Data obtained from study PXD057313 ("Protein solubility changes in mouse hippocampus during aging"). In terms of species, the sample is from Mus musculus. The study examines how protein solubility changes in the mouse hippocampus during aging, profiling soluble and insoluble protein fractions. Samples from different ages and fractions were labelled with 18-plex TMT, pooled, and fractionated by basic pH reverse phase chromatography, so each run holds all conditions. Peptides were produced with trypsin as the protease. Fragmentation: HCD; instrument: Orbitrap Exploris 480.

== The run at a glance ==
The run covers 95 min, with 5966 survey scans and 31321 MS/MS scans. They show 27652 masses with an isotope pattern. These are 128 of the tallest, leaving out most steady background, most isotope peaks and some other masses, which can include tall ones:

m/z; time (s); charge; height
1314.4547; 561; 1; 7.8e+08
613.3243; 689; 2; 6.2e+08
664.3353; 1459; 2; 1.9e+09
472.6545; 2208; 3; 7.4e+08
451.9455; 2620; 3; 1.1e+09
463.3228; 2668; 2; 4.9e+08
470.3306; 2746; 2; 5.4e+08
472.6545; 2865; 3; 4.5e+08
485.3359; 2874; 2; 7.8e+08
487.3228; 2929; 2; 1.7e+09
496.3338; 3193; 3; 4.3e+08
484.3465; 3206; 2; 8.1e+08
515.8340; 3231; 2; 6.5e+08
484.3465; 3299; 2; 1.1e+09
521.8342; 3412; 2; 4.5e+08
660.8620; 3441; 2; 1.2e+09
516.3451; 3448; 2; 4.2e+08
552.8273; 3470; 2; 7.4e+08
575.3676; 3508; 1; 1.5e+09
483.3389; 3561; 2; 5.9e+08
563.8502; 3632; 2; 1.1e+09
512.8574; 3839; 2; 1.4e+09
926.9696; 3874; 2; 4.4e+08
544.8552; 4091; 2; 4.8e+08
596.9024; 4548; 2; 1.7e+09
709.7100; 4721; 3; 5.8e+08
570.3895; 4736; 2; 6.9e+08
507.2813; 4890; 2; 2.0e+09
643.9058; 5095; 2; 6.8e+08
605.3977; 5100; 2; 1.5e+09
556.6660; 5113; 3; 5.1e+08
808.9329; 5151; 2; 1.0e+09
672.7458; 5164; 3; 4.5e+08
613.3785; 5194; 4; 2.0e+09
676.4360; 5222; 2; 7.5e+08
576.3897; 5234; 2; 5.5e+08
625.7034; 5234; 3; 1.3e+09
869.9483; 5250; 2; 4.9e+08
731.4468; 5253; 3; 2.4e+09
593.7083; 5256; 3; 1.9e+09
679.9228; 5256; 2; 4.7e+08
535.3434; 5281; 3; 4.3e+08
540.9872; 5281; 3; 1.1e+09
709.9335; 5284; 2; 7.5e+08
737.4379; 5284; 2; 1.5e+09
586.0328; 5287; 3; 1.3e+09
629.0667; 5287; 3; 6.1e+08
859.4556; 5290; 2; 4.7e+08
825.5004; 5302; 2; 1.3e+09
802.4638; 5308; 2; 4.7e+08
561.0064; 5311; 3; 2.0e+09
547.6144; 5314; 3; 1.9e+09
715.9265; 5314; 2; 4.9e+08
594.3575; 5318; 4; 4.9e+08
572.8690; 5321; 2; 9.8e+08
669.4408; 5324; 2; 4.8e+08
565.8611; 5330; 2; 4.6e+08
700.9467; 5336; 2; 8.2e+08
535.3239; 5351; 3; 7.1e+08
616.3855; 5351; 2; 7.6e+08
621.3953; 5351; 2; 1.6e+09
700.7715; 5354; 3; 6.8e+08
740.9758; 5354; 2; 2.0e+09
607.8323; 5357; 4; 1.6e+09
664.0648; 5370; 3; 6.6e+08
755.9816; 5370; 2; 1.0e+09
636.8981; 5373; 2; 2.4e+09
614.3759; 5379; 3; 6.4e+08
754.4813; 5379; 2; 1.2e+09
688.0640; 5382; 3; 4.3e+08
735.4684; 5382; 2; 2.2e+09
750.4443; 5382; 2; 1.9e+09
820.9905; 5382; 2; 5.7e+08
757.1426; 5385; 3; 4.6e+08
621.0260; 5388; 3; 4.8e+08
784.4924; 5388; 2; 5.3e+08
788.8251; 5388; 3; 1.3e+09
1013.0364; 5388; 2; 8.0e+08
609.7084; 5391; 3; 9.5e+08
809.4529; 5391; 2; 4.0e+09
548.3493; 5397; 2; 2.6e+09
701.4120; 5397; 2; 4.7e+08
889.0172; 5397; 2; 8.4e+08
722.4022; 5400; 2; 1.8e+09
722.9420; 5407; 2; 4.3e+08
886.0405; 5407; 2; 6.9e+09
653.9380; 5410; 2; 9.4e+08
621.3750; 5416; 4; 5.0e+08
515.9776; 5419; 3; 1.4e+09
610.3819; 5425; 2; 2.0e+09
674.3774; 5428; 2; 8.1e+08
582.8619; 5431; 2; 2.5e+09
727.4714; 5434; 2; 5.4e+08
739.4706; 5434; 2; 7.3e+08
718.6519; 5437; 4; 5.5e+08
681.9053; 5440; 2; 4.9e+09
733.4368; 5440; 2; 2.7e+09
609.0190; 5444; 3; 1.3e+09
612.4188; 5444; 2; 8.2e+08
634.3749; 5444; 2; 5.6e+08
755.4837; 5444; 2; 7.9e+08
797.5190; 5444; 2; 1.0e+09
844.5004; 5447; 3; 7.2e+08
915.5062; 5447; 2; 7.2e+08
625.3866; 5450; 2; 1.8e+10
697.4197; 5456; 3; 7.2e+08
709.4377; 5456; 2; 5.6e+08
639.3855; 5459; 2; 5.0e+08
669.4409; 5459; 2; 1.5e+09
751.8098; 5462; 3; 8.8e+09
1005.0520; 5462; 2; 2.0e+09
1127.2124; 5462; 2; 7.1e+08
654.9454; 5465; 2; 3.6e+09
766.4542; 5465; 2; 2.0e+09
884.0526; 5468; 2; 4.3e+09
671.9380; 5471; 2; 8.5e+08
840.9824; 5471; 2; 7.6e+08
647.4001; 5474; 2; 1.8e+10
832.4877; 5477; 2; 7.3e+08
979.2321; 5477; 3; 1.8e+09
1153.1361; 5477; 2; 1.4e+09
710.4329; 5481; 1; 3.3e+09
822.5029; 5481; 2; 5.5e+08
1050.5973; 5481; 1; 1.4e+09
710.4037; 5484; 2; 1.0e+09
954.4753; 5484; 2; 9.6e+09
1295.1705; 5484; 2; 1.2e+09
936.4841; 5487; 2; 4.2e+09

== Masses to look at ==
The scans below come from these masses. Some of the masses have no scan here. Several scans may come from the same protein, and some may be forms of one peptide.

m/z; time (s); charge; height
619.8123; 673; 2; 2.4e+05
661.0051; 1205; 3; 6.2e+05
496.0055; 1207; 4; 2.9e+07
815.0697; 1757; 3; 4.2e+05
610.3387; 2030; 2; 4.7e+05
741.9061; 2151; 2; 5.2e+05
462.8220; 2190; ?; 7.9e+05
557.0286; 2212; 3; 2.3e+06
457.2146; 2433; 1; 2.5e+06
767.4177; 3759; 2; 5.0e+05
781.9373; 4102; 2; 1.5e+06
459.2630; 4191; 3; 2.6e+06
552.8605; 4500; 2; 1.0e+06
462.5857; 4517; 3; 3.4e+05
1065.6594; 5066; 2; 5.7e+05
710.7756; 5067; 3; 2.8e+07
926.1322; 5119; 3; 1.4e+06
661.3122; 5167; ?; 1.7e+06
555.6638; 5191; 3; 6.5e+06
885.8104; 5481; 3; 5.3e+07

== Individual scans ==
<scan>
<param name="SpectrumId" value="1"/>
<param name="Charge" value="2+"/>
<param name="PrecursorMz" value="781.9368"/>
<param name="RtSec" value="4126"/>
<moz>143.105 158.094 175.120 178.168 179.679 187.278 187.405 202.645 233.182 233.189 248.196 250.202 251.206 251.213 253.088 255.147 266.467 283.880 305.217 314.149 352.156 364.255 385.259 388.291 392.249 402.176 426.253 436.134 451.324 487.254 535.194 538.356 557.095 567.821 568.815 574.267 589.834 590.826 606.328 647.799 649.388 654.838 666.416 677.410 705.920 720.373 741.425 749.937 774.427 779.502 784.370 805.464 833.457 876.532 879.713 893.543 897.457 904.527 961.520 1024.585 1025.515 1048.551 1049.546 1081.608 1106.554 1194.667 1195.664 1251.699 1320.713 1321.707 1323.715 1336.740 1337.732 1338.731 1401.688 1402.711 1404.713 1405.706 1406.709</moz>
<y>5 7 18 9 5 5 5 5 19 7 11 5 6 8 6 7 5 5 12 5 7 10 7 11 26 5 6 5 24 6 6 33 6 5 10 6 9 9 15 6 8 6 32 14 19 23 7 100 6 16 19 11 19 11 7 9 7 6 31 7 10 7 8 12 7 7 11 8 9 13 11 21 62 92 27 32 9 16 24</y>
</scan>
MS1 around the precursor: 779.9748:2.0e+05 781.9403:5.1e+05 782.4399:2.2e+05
Top candidate: (tmtpro)-SM(ox)MNLQSK(tmtpro)
Chance of being right: 90%
Lower-ranked matches: (tmtpro)-SMM(ox)NLQSK(tmtpro) - 5%
Protein: DNA topoisomerase 1 (Top1, Q04750)
Fragment assignments for the leading candidate: y1 451.324 | y2 538.356 | y3 666.416 | y4 779.502 | y5 893.543 | y6 1024.585 | b1 392.249 | b4 784.370 | b5 897.457 | b6 1025.515 | y3-17 649.388 | b3-64 606.328 | b4-64 720.373 | b5-64 833.457 | b6-64 961.520 | b7-64 1048.551 | a1 364.255 | precursor-64^2 749.937 | tag ion 305.217 | b7-64 isotope 1049.546

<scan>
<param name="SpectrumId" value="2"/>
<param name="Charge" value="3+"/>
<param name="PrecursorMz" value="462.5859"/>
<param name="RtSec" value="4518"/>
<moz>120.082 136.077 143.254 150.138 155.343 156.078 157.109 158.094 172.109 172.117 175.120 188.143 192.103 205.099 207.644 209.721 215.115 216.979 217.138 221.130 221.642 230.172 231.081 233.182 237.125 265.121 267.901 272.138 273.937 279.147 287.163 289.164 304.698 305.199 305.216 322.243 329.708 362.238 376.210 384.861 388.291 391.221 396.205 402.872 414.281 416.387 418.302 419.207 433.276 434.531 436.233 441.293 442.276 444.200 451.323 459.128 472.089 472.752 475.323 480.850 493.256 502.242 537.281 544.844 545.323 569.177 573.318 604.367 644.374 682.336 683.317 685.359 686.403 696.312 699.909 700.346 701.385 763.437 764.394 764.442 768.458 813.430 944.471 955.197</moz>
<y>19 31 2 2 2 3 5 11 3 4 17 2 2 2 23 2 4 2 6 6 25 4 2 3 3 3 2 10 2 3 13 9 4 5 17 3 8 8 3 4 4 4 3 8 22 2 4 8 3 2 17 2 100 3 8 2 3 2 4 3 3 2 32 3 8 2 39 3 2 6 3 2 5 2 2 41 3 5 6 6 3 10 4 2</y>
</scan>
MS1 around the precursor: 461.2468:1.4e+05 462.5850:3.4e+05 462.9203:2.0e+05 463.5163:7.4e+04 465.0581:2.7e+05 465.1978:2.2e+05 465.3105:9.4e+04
Top candidate: (tmtpro)-HMIYTFGGR
Chance of being right: 99%
Protein: Muskelin (Mkln1, O89050)
Fragment assignments: y1 175.120 | y3 289.164 | y4 436.233 | y5 537.281 | y6 700.346 | y7 813.430 | y8 944.471 | b1 442.276 | b1^2 221.642 | b2 573.318 | b2^2 287.163 | b3 686.403 | y1-18 157.109 | y1-17 158.094 | y2-17 215.115 | y3-17 272.138 | y4-17 419.207 | y6-18 682.336 | y6-17 683.317 | a1 414.281 | a2 545.323 | internal-FG 205.099 | internal-YT-28 237.125 | internal-YT 265.121 | immonium F 120.082 | immonium Y 136.077 | tag ion 305.216

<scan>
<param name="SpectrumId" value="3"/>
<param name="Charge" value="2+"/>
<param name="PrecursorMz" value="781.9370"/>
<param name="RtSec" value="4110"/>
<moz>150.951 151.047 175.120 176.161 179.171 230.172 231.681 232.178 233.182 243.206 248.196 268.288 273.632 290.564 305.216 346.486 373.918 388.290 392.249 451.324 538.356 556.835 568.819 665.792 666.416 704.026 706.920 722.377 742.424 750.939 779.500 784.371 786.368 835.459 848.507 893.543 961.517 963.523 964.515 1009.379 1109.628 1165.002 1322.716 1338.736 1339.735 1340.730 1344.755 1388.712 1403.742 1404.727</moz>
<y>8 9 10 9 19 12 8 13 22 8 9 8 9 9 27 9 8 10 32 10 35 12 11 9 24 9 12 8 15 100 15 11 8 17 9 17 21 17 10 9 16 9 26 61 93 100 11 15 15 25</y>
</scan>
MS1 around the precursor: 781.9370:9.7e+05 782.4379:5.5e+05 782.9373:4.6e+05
Top candidate: (tmtpro)-SMM(ox)NLQSK(tmtpro)
Chance of being right: 45%
Lower-ranked matches: (tmtpro)-SM(ox)MNLQSK(tmtpro) - 40%
Protein: DNA topoisomerase 1 (Top1, Q04750)
Fragment assignments for the leading candidate: y1 451.324 | y2 538.356 | y3 666.416 | y4 779.500 | y5 893.543 | b1 392.249 | b4 784.371 | b6-64 961.517 | tag ion 305.216

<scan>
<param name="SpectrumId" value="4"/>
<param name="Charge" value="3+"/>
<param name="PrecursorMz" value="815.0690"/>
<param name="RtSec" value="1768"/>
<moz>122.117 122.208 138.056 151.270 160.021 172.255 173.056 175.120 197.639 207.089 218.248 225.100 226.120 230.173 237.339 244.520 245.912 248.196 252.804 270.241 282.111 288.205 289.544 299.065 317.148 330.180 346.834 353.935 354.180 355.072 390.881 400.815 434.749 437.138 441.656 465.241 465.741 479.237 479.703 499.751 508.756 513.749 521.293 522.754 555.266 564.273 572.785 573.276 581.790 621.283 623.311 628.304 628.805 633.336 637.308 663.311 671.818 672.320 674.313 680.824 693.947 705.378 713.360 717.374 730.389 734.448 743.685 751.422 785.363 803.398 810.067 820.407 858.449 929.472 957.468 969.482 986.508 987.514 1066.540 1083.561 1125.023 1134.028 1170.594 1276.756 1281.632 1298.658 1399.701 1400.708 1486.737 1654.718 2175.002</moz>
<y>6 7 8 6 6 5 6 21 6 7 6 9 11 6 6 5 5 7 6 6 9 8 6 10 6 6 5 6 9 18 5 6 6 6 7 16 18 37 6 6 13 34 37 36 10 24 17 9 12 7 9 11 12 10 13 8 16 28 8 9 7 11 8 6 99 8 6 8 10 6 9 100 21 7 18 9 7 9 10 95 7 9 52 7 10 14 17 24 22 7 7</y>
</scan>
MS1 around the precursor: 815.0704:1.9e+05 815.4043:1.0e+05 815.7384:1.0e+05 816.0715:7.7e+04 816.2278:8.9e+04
Top candidate: (tmtpro)-SEPSDHSTQSPQQPSNGSLR
Chance of being right: 99%
Protein: Tight junction protein 1 (Tjp1, P39447)
Fragment assignments: y1 175.120 | y2 288.205 | y6 633.336 | y7 730.389 | y8 858.449 | y9 986.508 | y10 1083.561 | y11 1170.594 | y12 1298.658 | y13 1399.701 | y14 1486.737 | b2 521.293 | b4 705.378 | b5 820.407 | b6 957.468 | b6^2 479.237 | b7^2 522.754 | b8^2 573.276 | b9^2 637.308 | b10^2 680.824 | y7-17 713.360 | y9-17 969.482 | y10-17 1066.540 | y12-17 1281.632 | y15-18^2 803.398 | b7-18^2 513.749 | b8-18^2 564.273 | b9-18^2 628.304 | b10-18^2 671.818 | a6 929.472 | internal-HS-18 207.089 | internal-HS 225.100 | internal-PQ 226.120 | internal-STQ 317.148 | internal-PQQ 354.180 | b9-18^2 isotope 628.805 | y9 isotope 987.514 | y13 isotope 1400.708

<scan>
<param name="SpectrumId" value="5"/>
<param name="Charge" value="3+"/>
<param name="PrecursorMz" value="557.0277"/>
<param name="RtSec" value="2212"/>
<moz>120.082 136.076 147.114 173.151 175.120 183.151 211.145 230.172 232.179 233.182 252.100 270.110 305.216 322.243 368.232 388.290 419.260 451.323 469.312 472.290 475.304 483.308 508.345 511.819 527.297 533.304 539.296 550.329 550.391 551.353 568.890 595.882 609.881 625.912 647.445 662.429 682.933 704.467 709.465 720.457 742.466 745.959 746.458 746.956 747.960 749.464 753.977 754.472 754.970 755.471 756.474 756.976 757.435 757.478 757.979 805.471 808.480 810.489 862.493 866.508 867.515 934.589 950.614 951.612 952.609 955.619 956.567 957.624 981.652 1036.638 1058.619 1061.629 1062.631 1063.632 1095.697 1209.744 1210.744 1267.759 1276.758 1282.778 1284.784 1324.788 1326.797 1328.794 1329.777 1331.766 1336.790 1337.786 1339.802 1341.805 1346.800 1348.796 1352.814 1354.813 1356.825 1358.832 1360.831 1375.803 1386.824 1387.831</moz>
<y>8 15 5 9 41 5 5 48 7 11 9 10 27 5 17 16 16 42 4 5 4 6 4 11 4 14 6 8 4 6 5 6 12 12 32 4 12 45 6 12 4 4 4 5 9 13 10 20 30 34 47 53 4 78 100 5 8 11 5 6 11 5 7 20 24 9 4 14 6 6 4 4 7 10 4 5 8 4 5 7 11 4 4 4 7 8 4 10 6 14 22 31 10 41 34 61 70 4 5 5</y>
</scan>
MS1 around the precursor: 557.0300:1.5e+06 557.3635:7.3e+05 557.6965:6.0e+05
Top candidate: (tmtpro)-NNK(tmtpro)GPVK(tmtpro)
Chance of being right: 90%
Protein: Protein disulfide-isomerase A4 (Pdia4, P08003)
Fragment assignments: y1 451.323 | y2 550.391 | y3 647.445 | y4 704.467 | y5^2 568.890 | y6^2 625.912 | b1 419.260 | b2 533.304 | b3^2 483.308 | b4^2 511.819 | b6^2 609.881 | precursor-17^3 551.353 | tag ion 305.216

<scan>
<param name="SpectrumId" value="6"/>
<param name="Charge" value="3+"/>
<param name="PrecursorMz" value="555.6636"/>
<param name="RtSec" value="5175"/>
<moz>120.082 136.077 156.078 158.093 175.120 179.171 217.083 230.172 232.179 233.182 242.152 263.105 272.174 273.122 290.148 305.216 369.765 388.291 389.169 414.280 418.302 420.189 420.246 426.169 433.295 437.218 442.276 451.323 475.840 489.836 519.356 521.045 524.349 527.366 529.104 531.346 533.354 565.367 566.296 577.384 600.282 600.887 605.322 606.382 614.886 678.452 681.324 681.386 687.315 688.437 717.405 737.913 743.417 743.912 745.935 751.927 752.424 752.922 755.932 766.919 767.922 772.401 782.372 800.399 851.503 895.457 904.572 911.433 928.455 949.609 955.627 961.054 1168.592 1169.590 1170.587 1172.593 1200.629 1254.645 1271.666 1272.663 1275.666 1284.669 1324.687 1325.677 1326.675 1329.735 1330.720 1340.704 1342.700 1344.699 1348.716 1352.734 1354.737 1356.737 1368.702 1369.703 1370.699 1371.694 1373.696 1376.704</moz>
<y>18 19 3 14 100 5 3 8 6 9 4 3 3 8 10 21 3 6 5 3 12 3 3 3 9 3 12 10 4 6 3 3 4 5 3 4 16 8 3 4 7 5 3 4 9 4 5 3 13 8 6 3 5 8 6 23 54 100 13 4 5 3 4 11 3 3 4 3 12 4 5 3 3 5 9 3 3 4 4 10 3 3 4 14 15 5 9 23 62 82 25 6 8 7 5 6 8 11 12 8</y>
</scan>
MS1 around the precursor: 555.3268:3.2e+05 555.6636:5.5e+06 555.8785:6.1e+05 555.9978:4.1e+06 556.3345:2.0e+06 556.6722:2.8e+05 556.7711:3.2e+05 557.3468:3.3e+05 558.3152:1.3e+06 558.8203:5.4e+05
Top candidate: (tmtpro)-K(tmtpro)QLSYFDR
Chance of being right: 99%
Protein: Tight junction protein 1 (Tjp1, P39447)
Fragment assignments: y1 175.120 | y2 290.148 | y3 437.218 | y4 600.282 | y5 687.315 | y6 800.399 | y7 928.455 | b2^2 433.295 | b3^2 489.836 | b4^2 533.354 | b5^2 614.886 | b7^2 745.935 | y1-17 158.093 | y2-17 273.122 | y3-17 420.189 | y7-17 911.433 | b4-18^2 524.349 | internal-YFD 426.169 | immonium F 120.082 | immonium Y 136.077 | tag ion 305.216

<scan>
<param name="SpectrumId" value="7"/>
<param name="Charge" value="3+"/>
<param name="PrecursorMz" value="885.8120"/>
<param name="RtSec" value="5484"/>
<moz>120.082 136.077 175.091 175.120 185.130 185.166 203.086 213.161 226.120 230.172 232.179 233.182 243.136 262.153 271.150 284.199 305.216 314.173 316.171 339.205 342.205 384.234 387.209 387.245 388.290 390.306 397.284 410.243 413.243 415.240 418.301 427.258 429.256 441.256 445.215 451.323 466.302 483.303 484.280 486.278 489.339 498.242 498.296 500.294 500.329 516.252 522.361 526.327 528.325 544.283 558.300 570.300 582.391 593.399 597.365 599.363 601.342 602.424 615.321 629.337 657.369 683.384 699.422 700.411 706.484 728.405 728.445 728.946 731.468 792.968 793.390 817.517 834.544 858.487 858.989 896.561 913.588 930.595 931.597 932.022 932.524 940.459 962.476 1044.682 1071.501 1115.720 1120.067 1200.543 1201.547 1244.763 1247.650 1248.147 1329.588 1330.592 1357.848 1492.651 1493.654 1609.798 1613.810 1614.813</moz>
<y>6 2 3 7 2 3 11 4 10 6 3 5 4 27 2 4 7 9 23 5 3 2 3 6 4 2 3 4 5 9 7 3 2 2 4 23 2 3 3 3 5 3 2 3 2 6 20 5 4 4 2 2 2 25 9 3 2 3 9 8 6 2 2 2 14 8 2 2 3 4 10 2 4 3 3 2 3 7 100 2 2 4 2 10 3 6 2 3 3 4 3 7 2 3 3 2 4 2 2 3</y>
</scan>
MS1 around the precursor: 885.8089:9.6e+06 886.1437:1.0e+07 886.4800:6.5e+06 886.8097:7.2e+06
Top candidate: (tmtpro)-LALEK(tmtpro)YEEMFPAFTDSR
Chance of being right: 99%
Protein: Beta-soluble NSF attachment protein (Napb, P28663)
Fragment assignments: y1 175.120 | y2 262.153 | y7 793.390 | y8 940.459 | y9 1071.501 | y10 1200.543 | y11 1329.588 | y12 1492.651 | b1 418.301 | b2 489.339 | b3 602.424 | b4 731.468 | b5^2 582.391 | b7^2 728.445 | b8^2 792.968 | b9^2 858.487 | b10^2 932.022 | a1 390.306 | immonium F 120.082 | immonium Y 136.077 | tag ion 305.216 | b7^2 isotope 728.946 | b9^2 isotope 858.989 | b10^2 isotope 932.524 | y10 isotope 1201.547 | y11 isotope 1330.592 | y12 isotope 1493.654

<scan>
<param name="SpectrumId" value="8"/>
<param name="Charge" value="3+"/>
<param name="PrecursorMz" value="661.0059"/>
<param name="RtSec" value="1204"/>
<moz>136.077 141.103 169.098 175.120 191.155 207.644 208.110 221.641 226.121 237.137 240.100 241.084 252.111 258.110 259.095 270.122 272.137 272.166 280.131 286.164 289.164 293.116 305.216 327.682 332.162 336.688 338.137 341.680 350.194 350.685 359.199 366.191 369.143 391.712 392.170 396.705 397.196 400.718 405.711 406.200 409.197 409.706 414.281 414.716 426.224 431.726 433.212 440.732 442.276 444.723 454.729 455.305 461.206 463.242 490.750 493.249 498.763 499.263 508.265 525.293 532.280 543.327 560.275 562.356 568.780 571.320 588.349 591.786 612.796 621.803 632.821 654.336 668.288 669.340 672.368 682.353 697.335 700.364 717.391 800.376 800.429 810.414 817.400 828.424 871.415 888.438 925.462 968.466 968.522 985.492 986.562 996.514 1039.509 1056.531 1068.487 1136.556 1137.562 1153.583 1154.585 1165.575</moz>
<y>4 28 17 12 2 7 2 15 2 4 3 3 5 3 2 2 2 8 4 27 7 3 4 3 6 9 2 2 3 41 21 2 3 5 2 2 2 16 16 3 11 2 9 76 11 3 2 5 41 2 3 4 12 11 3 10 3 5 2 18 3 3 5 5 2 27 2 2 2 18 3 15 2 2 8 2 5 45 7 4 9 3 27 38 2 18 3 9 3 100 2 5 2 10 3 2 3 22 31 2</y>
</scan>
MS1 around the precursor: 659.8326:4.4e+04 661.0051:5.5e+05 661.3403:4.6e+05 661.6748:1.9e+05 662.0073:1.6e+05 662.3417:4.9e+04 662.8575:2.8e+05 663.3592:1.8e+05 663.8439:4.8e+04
Top candidate: (tmtpro)-HEEQPAPAYEVHNR
Chance of being right: 99%
Protein: Tight junction protein 1 (Tjp1, P39447)
Fragment assignments: y1 175.120 | y2 289.164 | y3 426.224 | y4 525.293 | y5 654.336 | y6 817.400 | y7 888.438 | y7^2 444.723 | y8 985.492 | y8^2 493.249 | y9 1056.531 | y10 1153.583 | b1 442.276 | b1^2 221.641 | b2 571.320 | b2^2 286.164 | b3 700.364 | b3^2 350.685 | b4 828.424 | b4^2 414.716 | b5^2 463.242 | b6 996.514 | b6^2 498.763 | y2-17 272.137 | y4-17 508.265 | y6-17 800.376 | y7-17 871.415 | y8-17 968.466 | y9-17 1039.509 | y10-17 1136.556 | y10-17^2 568.780 | y12-17^2 697.335 | b3-18 682.353 | b3-18^2 341.680 | b4-18 810.414 | b4-18^2 405.711 | b4-17^2 406.200 | b5-17^2 454.729 | a1 414.281 | a2 543.327 | a3 672.368 | a4 800.429 | a6 968.522 | internal-PA-28 141.103 | internal-PA 169.098 | internal-QP 226.121 | internal-VH 237.137 | internal-EQ-18 240.100 | internal-EE-18 241.084 | internal-HN 252.111 | internal-EQ 258.110 | internal-EE 259.095 | internal-YE 293.116 | internal-PAY 332.162 | internal-PAYE 461.206 | internal-PAYEV 560.275 | immonium Y 136.077 | tag ion 305.216 | y10-17 isotope 1137.562 | y10 isotope 1154.585

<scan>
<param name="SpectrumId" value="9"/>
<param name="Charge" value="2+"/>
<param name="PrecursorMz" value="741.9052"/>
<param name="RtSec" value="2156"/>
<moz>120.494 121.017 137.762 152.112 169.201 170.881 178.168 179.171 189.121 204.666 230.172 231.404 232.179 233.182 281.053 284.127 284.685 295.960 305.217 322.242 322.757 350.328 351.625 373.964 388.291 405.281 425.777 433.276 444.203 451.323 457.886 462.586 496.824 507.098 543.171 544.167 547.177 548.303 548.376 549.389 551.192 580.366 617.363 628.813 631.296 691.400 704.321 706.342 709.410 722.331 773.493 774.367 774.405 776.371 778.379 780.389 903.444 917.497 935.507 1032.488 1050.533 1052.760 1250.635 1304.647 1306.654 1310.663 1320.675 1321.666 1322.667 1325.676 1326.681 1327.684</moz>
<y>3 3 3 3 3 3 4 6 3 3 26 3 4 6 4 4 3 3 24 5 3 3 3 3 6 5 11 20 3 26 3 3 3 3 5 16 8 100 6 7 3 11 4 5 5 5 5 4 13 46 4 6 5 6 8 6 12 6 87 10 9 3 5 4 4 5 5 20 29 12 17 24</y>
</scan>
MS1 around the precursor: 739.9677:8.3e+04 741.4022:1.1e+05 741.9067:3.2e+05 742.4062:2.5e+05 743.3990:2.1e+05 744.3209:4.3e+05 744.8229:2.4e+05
Top candidate: (tmtpro)-QDPEEEK(tmtpro)
Chance of being right: 90%
Protein: Ephrin type-A receptor 5 (Epha5, Q60629)
Fragment assignments: y1 451.323 | y2 580.366 | y3 709.410 | y5 935.507 | y6 1050.533 | b1 433.276 | b2 548.303 | b4 774.405 | b5 903.444 | b6 1032.488 | y3-18 691.400 | y5-18 917.497 | a1 405.281 | a3 617.363 | tag ion 305.217

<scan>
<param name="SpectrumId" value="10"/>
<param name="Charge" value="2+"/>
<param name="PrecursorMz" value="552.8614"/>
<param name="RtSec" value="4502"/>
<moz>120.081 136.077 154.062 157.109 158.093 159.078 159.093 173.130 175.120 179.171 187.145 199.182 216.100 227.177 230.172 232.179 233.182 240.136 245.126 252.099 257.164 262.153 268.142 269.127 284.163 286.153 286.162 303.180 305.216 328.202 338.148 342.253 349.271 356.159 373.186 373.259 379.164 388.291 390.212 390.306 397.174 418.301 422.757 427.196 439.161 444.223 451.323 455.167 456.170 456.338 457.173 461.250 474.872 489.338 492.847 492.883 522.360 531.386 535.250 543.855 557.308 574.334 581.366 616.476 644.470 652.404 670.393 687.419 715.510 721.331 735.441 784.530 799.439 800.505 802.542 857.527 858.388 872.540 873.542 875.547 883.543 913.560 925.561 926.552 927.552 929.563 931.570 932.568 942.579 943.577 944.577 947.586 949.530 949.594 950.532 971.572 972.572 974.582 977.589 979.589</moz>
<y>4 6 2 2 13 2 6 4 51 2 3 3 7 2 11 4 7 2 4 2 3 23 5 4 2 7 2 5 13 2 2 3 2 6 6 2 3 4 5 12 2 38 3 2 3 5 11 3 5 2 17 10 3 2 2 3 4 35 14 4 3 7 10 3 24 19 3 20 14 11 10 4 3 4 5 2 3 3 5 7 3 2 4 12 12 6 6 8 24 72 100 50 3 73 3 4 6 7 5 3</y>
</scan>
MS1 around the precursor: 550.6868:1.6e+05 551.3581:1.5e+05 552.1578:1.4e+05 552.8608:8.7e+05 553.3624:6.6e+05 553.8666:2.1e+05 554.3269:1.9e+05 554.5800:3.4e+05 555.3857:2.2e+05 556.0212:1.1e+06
Top candidate: (tmtpro)-ILIASQR
Chance of being right: 99%
Protein: Microtubule-associated tumor suppressor candidate 2 homolog (Mtus2, Q3UHD3)
Fragment assignments: y1 175.120 | y2 303.180 | y3 390.212 | y4 461.250 | y5 574.334 | y6 687.419 | b1 418.301 | b2 531.386 | b3 644.470 | b4 715.510 | b5 802.542 | y1-18 157.109 | y1-17 158.093 | y2-17 286.153 | y3-17 373.186 | y4-17 444.223 | y5-17 557.308 | y6-17 670.393 | b5-18 784.530 | a1 390.306 | a3 616.476 | precursor-18^2 543.855 | tag ion 305.216

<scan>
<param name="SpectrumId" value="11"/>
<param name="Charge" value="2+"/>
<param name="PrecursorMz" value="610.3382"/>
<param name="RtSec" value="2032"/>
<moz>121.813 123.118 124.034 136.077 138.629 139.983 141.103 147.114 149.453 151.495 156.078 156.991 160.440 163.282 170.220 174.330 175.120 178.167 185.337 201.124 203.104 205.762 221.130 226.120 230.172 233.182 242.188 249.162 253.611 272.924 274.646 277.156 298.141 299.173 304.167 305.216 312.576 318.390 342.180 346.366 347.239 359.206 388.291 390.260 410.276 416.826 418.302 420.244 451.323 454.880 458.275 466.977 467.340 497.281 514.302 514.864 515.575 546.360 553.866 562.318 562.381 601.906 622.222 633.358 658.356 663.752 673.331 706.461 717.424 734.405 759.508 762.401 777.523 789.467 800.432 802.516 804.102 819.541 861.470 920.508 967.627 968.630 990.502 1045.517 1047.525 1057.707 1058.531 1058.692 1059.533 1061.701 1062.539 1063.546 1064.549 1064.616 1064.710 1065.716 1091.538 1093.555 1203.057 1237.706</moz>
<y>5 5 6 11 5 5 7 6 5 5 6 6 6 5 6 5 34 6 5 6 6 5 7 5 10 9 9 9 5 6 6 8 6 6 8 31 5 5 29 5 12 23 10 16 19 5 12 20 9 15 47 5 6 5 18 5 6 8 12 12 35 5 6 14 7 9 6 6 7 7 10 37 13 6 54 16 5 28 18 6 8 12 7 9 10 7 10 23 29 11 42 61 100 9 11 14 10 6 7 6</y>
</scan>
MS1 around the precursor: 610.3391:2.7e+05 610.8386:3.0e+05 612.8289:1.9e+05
Top candidate: (tmtpro)-DAAAEVPSR
Chance of being right: 95%
Protein: Chromogranin-A (Chga, P26339)
Fragment assignments: y1 175.120 | y3 359.206 | y4 458.275 | y6 658.356 | y8 800.432 | b1 420.244 | b3 562.318 | b4 633.358 | b5 762.401 | b6 861.470 | y3-17 342.180 | y4-17^2 221.130 | a5 734.405 | tag ion 305.216

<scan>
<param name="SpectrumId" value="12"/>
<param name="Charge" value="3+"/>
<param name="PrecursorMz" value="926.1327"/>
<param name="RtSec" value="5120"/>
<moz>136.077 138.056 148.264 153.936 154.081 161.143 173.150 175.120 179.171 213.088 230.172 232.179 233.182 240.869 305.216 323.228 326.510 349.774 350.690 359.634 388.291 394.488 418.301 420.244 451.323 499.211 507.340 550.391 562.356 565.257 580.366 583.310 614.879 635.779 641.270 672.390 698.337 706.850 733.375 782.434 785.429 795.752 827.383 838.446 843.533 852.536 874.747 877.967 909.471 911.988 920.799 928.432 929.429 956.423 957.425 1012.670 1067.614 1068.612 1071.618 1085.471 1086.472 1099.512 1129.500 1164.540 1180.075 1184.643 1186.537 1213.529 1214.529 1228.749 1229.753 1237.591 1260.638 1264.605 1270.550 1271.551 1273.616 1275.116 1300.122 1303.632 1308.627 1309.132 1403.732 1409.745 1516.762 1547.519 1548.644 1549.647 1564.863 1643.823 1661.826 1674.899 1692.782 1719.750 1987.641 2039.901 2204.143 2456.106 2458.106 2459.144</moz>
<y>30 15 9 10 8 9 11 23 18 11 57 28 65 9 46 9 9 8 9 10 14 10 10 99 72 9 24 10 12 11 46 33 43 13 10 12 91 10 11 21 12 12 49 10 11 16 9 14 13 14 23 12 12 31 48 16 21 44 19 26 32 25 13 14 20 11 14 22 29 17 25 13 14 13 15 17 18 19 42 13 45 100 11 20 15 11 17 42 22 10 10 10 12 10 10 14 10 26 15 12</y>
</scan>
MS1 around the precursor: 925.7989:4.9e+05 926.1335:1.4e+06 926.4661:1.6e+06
Top candidate: (tmtpro)-DYDEEEQGYDSEK(tmtpro)EK(tmtpro)
Chance of being right: 99%
Protein: Serine and arginine-rich splicing factor 11 (Srsf11, E9Q6E5)
Fragment assignments: y1 451.323 | y2 580.366 | y3 1012.670 | y5 1228.749 | y5^2 614.879 | y6^2 672.390 | y8^2 782.434 | b1 420.244 | b2 583.310 | b3 698.337 | b4 827.383 | b5 956.423 | b6 1085.471 | b7 1213.529 | b8 1270.550 | b10 1548.644 | y2-18 562.356 | y9-17 1674.899 | a5 928.432 | immonium Y 136.077 | tag ion 305.216 | a5 isotope 929.429 | b6 isotope 1086.472 | b7 isotope 1214.529 | y5 isotope 1229.753 | b8 isotope 1271.551

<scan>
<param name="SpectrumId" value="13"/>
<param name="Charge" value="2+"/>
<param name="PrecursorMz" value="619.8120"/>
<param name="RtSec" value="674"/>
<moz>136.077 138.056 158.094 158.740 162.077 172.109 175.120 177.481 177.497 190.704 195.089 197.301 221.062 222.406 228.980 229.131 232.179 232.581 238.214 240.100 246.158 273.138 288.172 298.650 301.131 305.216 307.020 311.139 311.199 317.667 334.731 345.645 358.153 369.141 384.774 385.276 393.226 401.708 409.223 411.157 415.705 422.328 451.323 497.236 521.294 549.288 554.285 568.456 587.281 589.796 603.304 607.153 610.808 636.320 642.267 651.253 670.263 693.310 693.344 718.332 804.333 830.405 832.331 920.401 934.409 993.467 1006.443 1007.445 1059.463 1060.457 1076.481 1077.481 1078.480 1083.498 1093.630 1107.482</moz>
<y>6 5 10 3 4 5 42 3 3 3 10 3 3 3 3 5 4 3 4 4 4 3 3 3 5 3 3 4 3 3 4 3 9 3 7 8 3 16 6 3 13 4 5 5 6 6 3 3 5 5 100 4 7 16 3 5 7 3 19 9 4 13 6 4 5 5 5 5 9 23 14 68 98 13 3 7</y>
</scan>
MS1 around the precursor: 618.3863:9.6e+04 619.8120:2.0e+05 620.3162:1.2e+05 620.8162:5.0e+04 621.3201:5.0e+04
Top candidate: (tmtpro)-SEDGHYAR
Chance of being right: 98%
Protein: Tomoregulin-2 (Tmeff2, Q9QYM9)
Fragment assignments: y1 175.120 | y2 246.158 | y3 409.223 | y5 603.304 | y6 718.332 | b2 521.294 | b3 636.320 | b4 693.344 | b5 830.405 | b5^2 415.705 | b6 993.467 | b6^2 497.236 | y1-17 158.094 | y2-17 229.131 | precursor-18^2 610.808 | internal-GHY 358.153 | immonium Y 136.077 | tag ion 305.216

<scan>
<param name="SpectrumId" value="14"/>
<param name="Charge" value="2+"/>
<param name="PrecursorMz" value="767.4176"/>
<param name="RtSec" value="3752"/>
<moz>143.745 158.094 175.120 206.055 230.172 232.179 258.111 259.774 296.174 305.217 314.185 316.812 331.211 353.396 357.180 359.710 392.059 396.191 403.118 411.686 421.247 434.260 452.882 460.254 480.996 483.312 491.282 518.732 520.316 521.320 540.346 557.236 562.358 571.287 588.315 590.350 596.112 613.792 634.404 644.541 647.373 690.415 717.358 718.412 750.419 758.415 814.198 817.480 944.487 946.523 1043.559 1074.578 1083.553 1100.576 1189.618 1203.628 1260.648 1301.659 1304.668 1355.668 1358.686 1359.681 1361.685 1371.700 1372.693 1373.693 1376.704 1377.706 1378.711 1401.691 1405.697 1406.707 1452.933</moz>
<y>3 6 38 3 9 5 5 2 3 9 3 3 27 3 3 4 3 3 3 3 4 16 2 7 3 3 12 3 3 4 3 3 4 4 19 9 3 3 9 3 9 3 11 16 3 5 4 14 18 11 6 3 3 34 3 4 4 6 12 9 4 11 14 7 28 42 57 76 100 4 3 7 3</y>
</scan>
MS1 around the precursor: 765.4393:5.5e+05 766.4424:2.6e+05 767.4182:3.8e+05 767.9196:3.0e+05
Top candidate: (tmtpro)-EGVGAVEQEGVR
Chance of being right: 99%
Protein: 5-taurinomethyluridine-[tRNA] synthase subunit GTPB3, mitochondrial (Gtpbp3, Q923K4)
Fragment assignments: y1 175.120 | y3 331.211 | y4 460.254 | y5 588.315 | y6 717.358 | y9 944.487 | y10 1043.559 | y11 1100.576 | b1 434.260 | b2 491.282 | b3 590.350 | b4 647.373 | b5 718.412 | b6 817.480 | b7 946.523 | b8 1074.578 | b9 1203.628 | b10 1260.648 | y1-17 158.094 | y3-17 314.185 | y5-17 571.287 | y11-17 1083.553 | a3 562.358 | a5 690.415 | precursor-18^2 758.415 | internal-VEQ 357.180 | tag ion 305.217

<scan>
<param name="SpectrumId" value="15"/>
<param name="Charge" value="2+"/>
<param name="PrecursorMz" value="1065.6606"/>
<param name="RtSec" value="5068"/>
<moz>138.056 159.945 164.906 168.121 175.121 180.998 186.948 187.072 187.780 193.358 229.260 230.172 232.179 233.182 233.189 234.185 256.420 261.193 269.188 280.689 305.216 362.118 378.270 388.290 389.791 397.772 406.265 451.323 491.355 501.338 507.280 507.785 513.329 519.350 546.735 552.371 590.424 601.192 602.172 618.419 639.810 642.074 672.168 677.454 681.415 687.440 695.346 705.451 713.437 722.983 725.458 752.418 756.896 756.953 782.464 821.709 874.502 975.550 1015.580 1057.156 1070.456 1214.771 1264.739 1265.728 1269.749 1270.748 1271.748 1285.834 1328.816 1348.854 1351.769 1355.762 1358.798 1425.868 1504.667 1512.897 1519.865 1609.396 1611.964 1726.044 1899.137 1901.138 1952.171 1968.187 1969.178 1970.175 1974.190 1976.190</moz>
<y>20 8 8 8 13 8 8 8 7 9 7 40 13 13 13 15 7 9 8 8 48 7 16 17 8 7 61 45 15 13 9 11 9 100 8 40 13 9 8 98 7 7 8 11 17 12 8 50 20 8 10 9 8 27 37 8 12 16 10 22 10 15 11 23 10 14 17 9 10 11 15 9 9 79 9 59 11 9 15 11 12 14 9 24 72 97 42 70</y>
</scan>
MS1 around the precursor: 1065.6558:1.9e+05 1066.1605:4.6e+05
Top candidate: (tmtpro)-TLVSPNK(tmtpro)TETK(tmtpro)
Chance of being right: 99%
Protein: Brain enriched myelin associated protein 1 (Bcas1, F7BNZ5)
Fragment assignments: y1 451.323 | y2 552.371 | y3 681.415 | y4 782.464 | y5 1214.771 | y6 1328.816 | y7 1425.868 | y7^2 713.437 | y8 1512.897 | y8^2 756.953 | y9 1611.964 | b1 406.265 | b2 519.350 | b3 618.419 | b4 705.451 | b7 1348.854 | b8^2 725.458 | b2-18 501.338 | b4-18 687.440 | a1 378.270 | a2 491.355 | a3 590.424 | a4 677.454 | internal-PNK(tmtpro)TE 874.502 | internal-PNK(tmtpro)TET 975.550 | tag ion 305.216

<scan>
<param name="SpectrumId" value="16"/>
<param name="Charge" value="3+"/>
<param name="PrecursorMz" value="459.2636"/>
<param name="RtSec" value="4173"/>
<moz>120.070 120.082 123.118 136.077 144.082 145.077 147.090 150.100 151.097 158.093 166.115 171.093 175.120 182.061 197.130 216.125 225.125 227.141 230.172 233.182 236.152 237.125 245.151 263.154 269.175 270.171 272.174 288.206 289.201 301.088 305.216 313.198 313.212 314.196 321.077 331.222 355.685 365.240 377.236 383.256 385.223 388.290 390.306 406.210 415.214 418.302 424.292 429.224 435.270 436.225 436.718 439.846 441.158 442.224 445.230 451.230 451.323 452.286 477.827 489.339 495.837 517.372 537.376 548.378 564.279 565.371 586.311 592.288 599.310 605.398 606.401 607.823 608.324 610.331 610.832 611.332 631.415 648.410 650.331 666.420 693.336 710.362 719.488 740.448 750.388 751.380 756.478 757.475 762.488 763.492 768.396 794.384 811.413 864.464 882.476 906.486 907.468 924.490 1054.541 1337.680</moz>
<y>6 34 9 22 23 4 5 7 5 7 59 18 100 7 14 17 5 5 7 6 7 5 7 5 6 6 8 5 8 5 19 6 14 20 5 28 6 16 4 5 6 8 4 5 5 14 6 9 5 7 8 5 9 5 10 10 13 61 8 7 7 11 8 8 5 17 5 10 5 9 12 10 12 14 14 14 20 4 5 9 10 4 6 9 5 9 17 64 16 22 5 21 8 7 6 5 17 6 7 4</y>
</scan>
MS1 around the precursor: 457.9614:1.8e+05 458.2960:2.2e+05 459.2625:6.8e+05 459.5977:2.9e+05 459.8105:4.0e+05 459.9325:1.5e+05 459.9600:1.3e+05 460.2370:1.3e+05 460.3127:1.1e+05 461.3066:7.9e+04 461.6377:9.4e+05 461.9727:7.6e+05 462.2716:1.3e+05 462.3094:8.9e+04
Top candidate: (tmtpro)-FLTTYDRR
Chance of being right: 95%
Protein: Phosphatidylinositol 5-phosphate 4-kinase type-2 beta (Pip4k2b, Q80XI4)
Fragment assignments: y1 175.120 | y2 331.222 | y2^2 166.115 | y5 710.362 | y5^2 355.685 | y6 811.413 | y6^2 406.210 | y7 924.490 | b1 452.286 | b2 565.371 | b3 666.420 | y1-17 158.093 | y2-18 313.212 | y2-17 314.196 | y3-17 429.224 | y4-17 592.288 | y5-17 693.336 | y6-17 794.384 | y7-18 906.486 | y7-17 907.468 | b3-18 648.410 | a1 424.292 | a2 537.376 | immonium F 120.082 | immonium Y 136.077 | tag ion 305.216

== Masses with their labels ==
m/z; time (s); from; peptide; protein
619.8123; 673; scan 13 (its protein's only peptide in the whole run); (tmtpro)-SEDGHYAR; Tmeff2 (rests on one peptide)
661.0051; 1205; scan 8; (tmtpro)-HEEQPAPAYEVHNR; Tjp1
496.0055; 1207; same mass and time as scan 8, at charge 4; (tmtpro)-HEEQPAPAYEVHNR; Tjp1
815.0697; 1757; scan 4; (tmtpro)-SEPSDHSTQSPQQPSNGSLR; Tjp1
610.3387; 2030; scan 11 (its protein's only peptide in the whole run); (tmtpro)-DAAAEVPSR; Chga (rests on one peptide)
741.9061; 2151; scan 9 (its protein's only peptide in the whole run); (tmtpro)-QDPEEEK(tmtpro); Epha5 (rests on one peptide)
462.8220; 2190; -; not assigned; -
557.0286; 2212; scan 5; (tmtpro)-NNK(tmtpro)GPVK(tmtpro); Pdia4
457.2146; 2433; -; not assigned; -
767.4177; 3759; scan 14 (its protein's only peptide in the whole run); (tmtpro)-EGVGAVEQEGVR; Gtpbp3 (rests on one peptide)
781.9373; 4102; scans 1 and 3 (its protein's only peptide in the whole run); (tmtpro)-SM(ox)MNLQSK(tmtpro) (site uncertain); Top1 (rests on one peptide)
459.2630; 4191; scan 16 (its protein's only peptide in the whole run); (tmtpro)-FLTTYDRR; Pip4k2b (rests on one peptide)
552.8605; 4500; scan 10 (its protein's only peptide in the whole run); (tmtpro)-ILIASQR; Mtus2 (rests on one peptide)
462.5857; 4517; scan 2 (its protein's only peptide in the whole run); (tmtpro)-HMIYTFGGR; Mkln1 (rests on one peptide)
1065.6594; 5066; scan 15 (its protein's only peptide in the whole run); (tmtpro)-TLVSPNK(tmtpro)TETK(tmtpro); Bcas1 (rests on one peptide)
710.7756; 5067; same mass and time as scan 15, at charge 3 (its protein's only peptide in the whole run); (tmtpro)-TLVSPNK(tmtpro)TETK(tmtpro); Bcas1 (rests on one peptide)
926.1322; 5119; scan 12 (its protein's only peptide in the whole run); (tmtpro)-DYDEEEQGYDSEK(tmtpro)EK(tmtpro); Srsf11 (rests on one peptide)
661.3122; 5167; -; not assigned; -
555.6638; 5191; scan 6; (tmtpro)-K(tmtpro)QLSYFDR; Tjp1
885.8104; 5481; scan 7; (tmtpro)-LALEK(tmtpro)YEEMFPAFTDSR; Napb

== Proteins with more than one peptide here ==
- Scans 4, 6 and 8: 3 peptides of Tight junction protein 1 (Tjp1, P39447). These scans cover residues 320-339, 1156-1169 and 1356-1363 of its 1745 residues.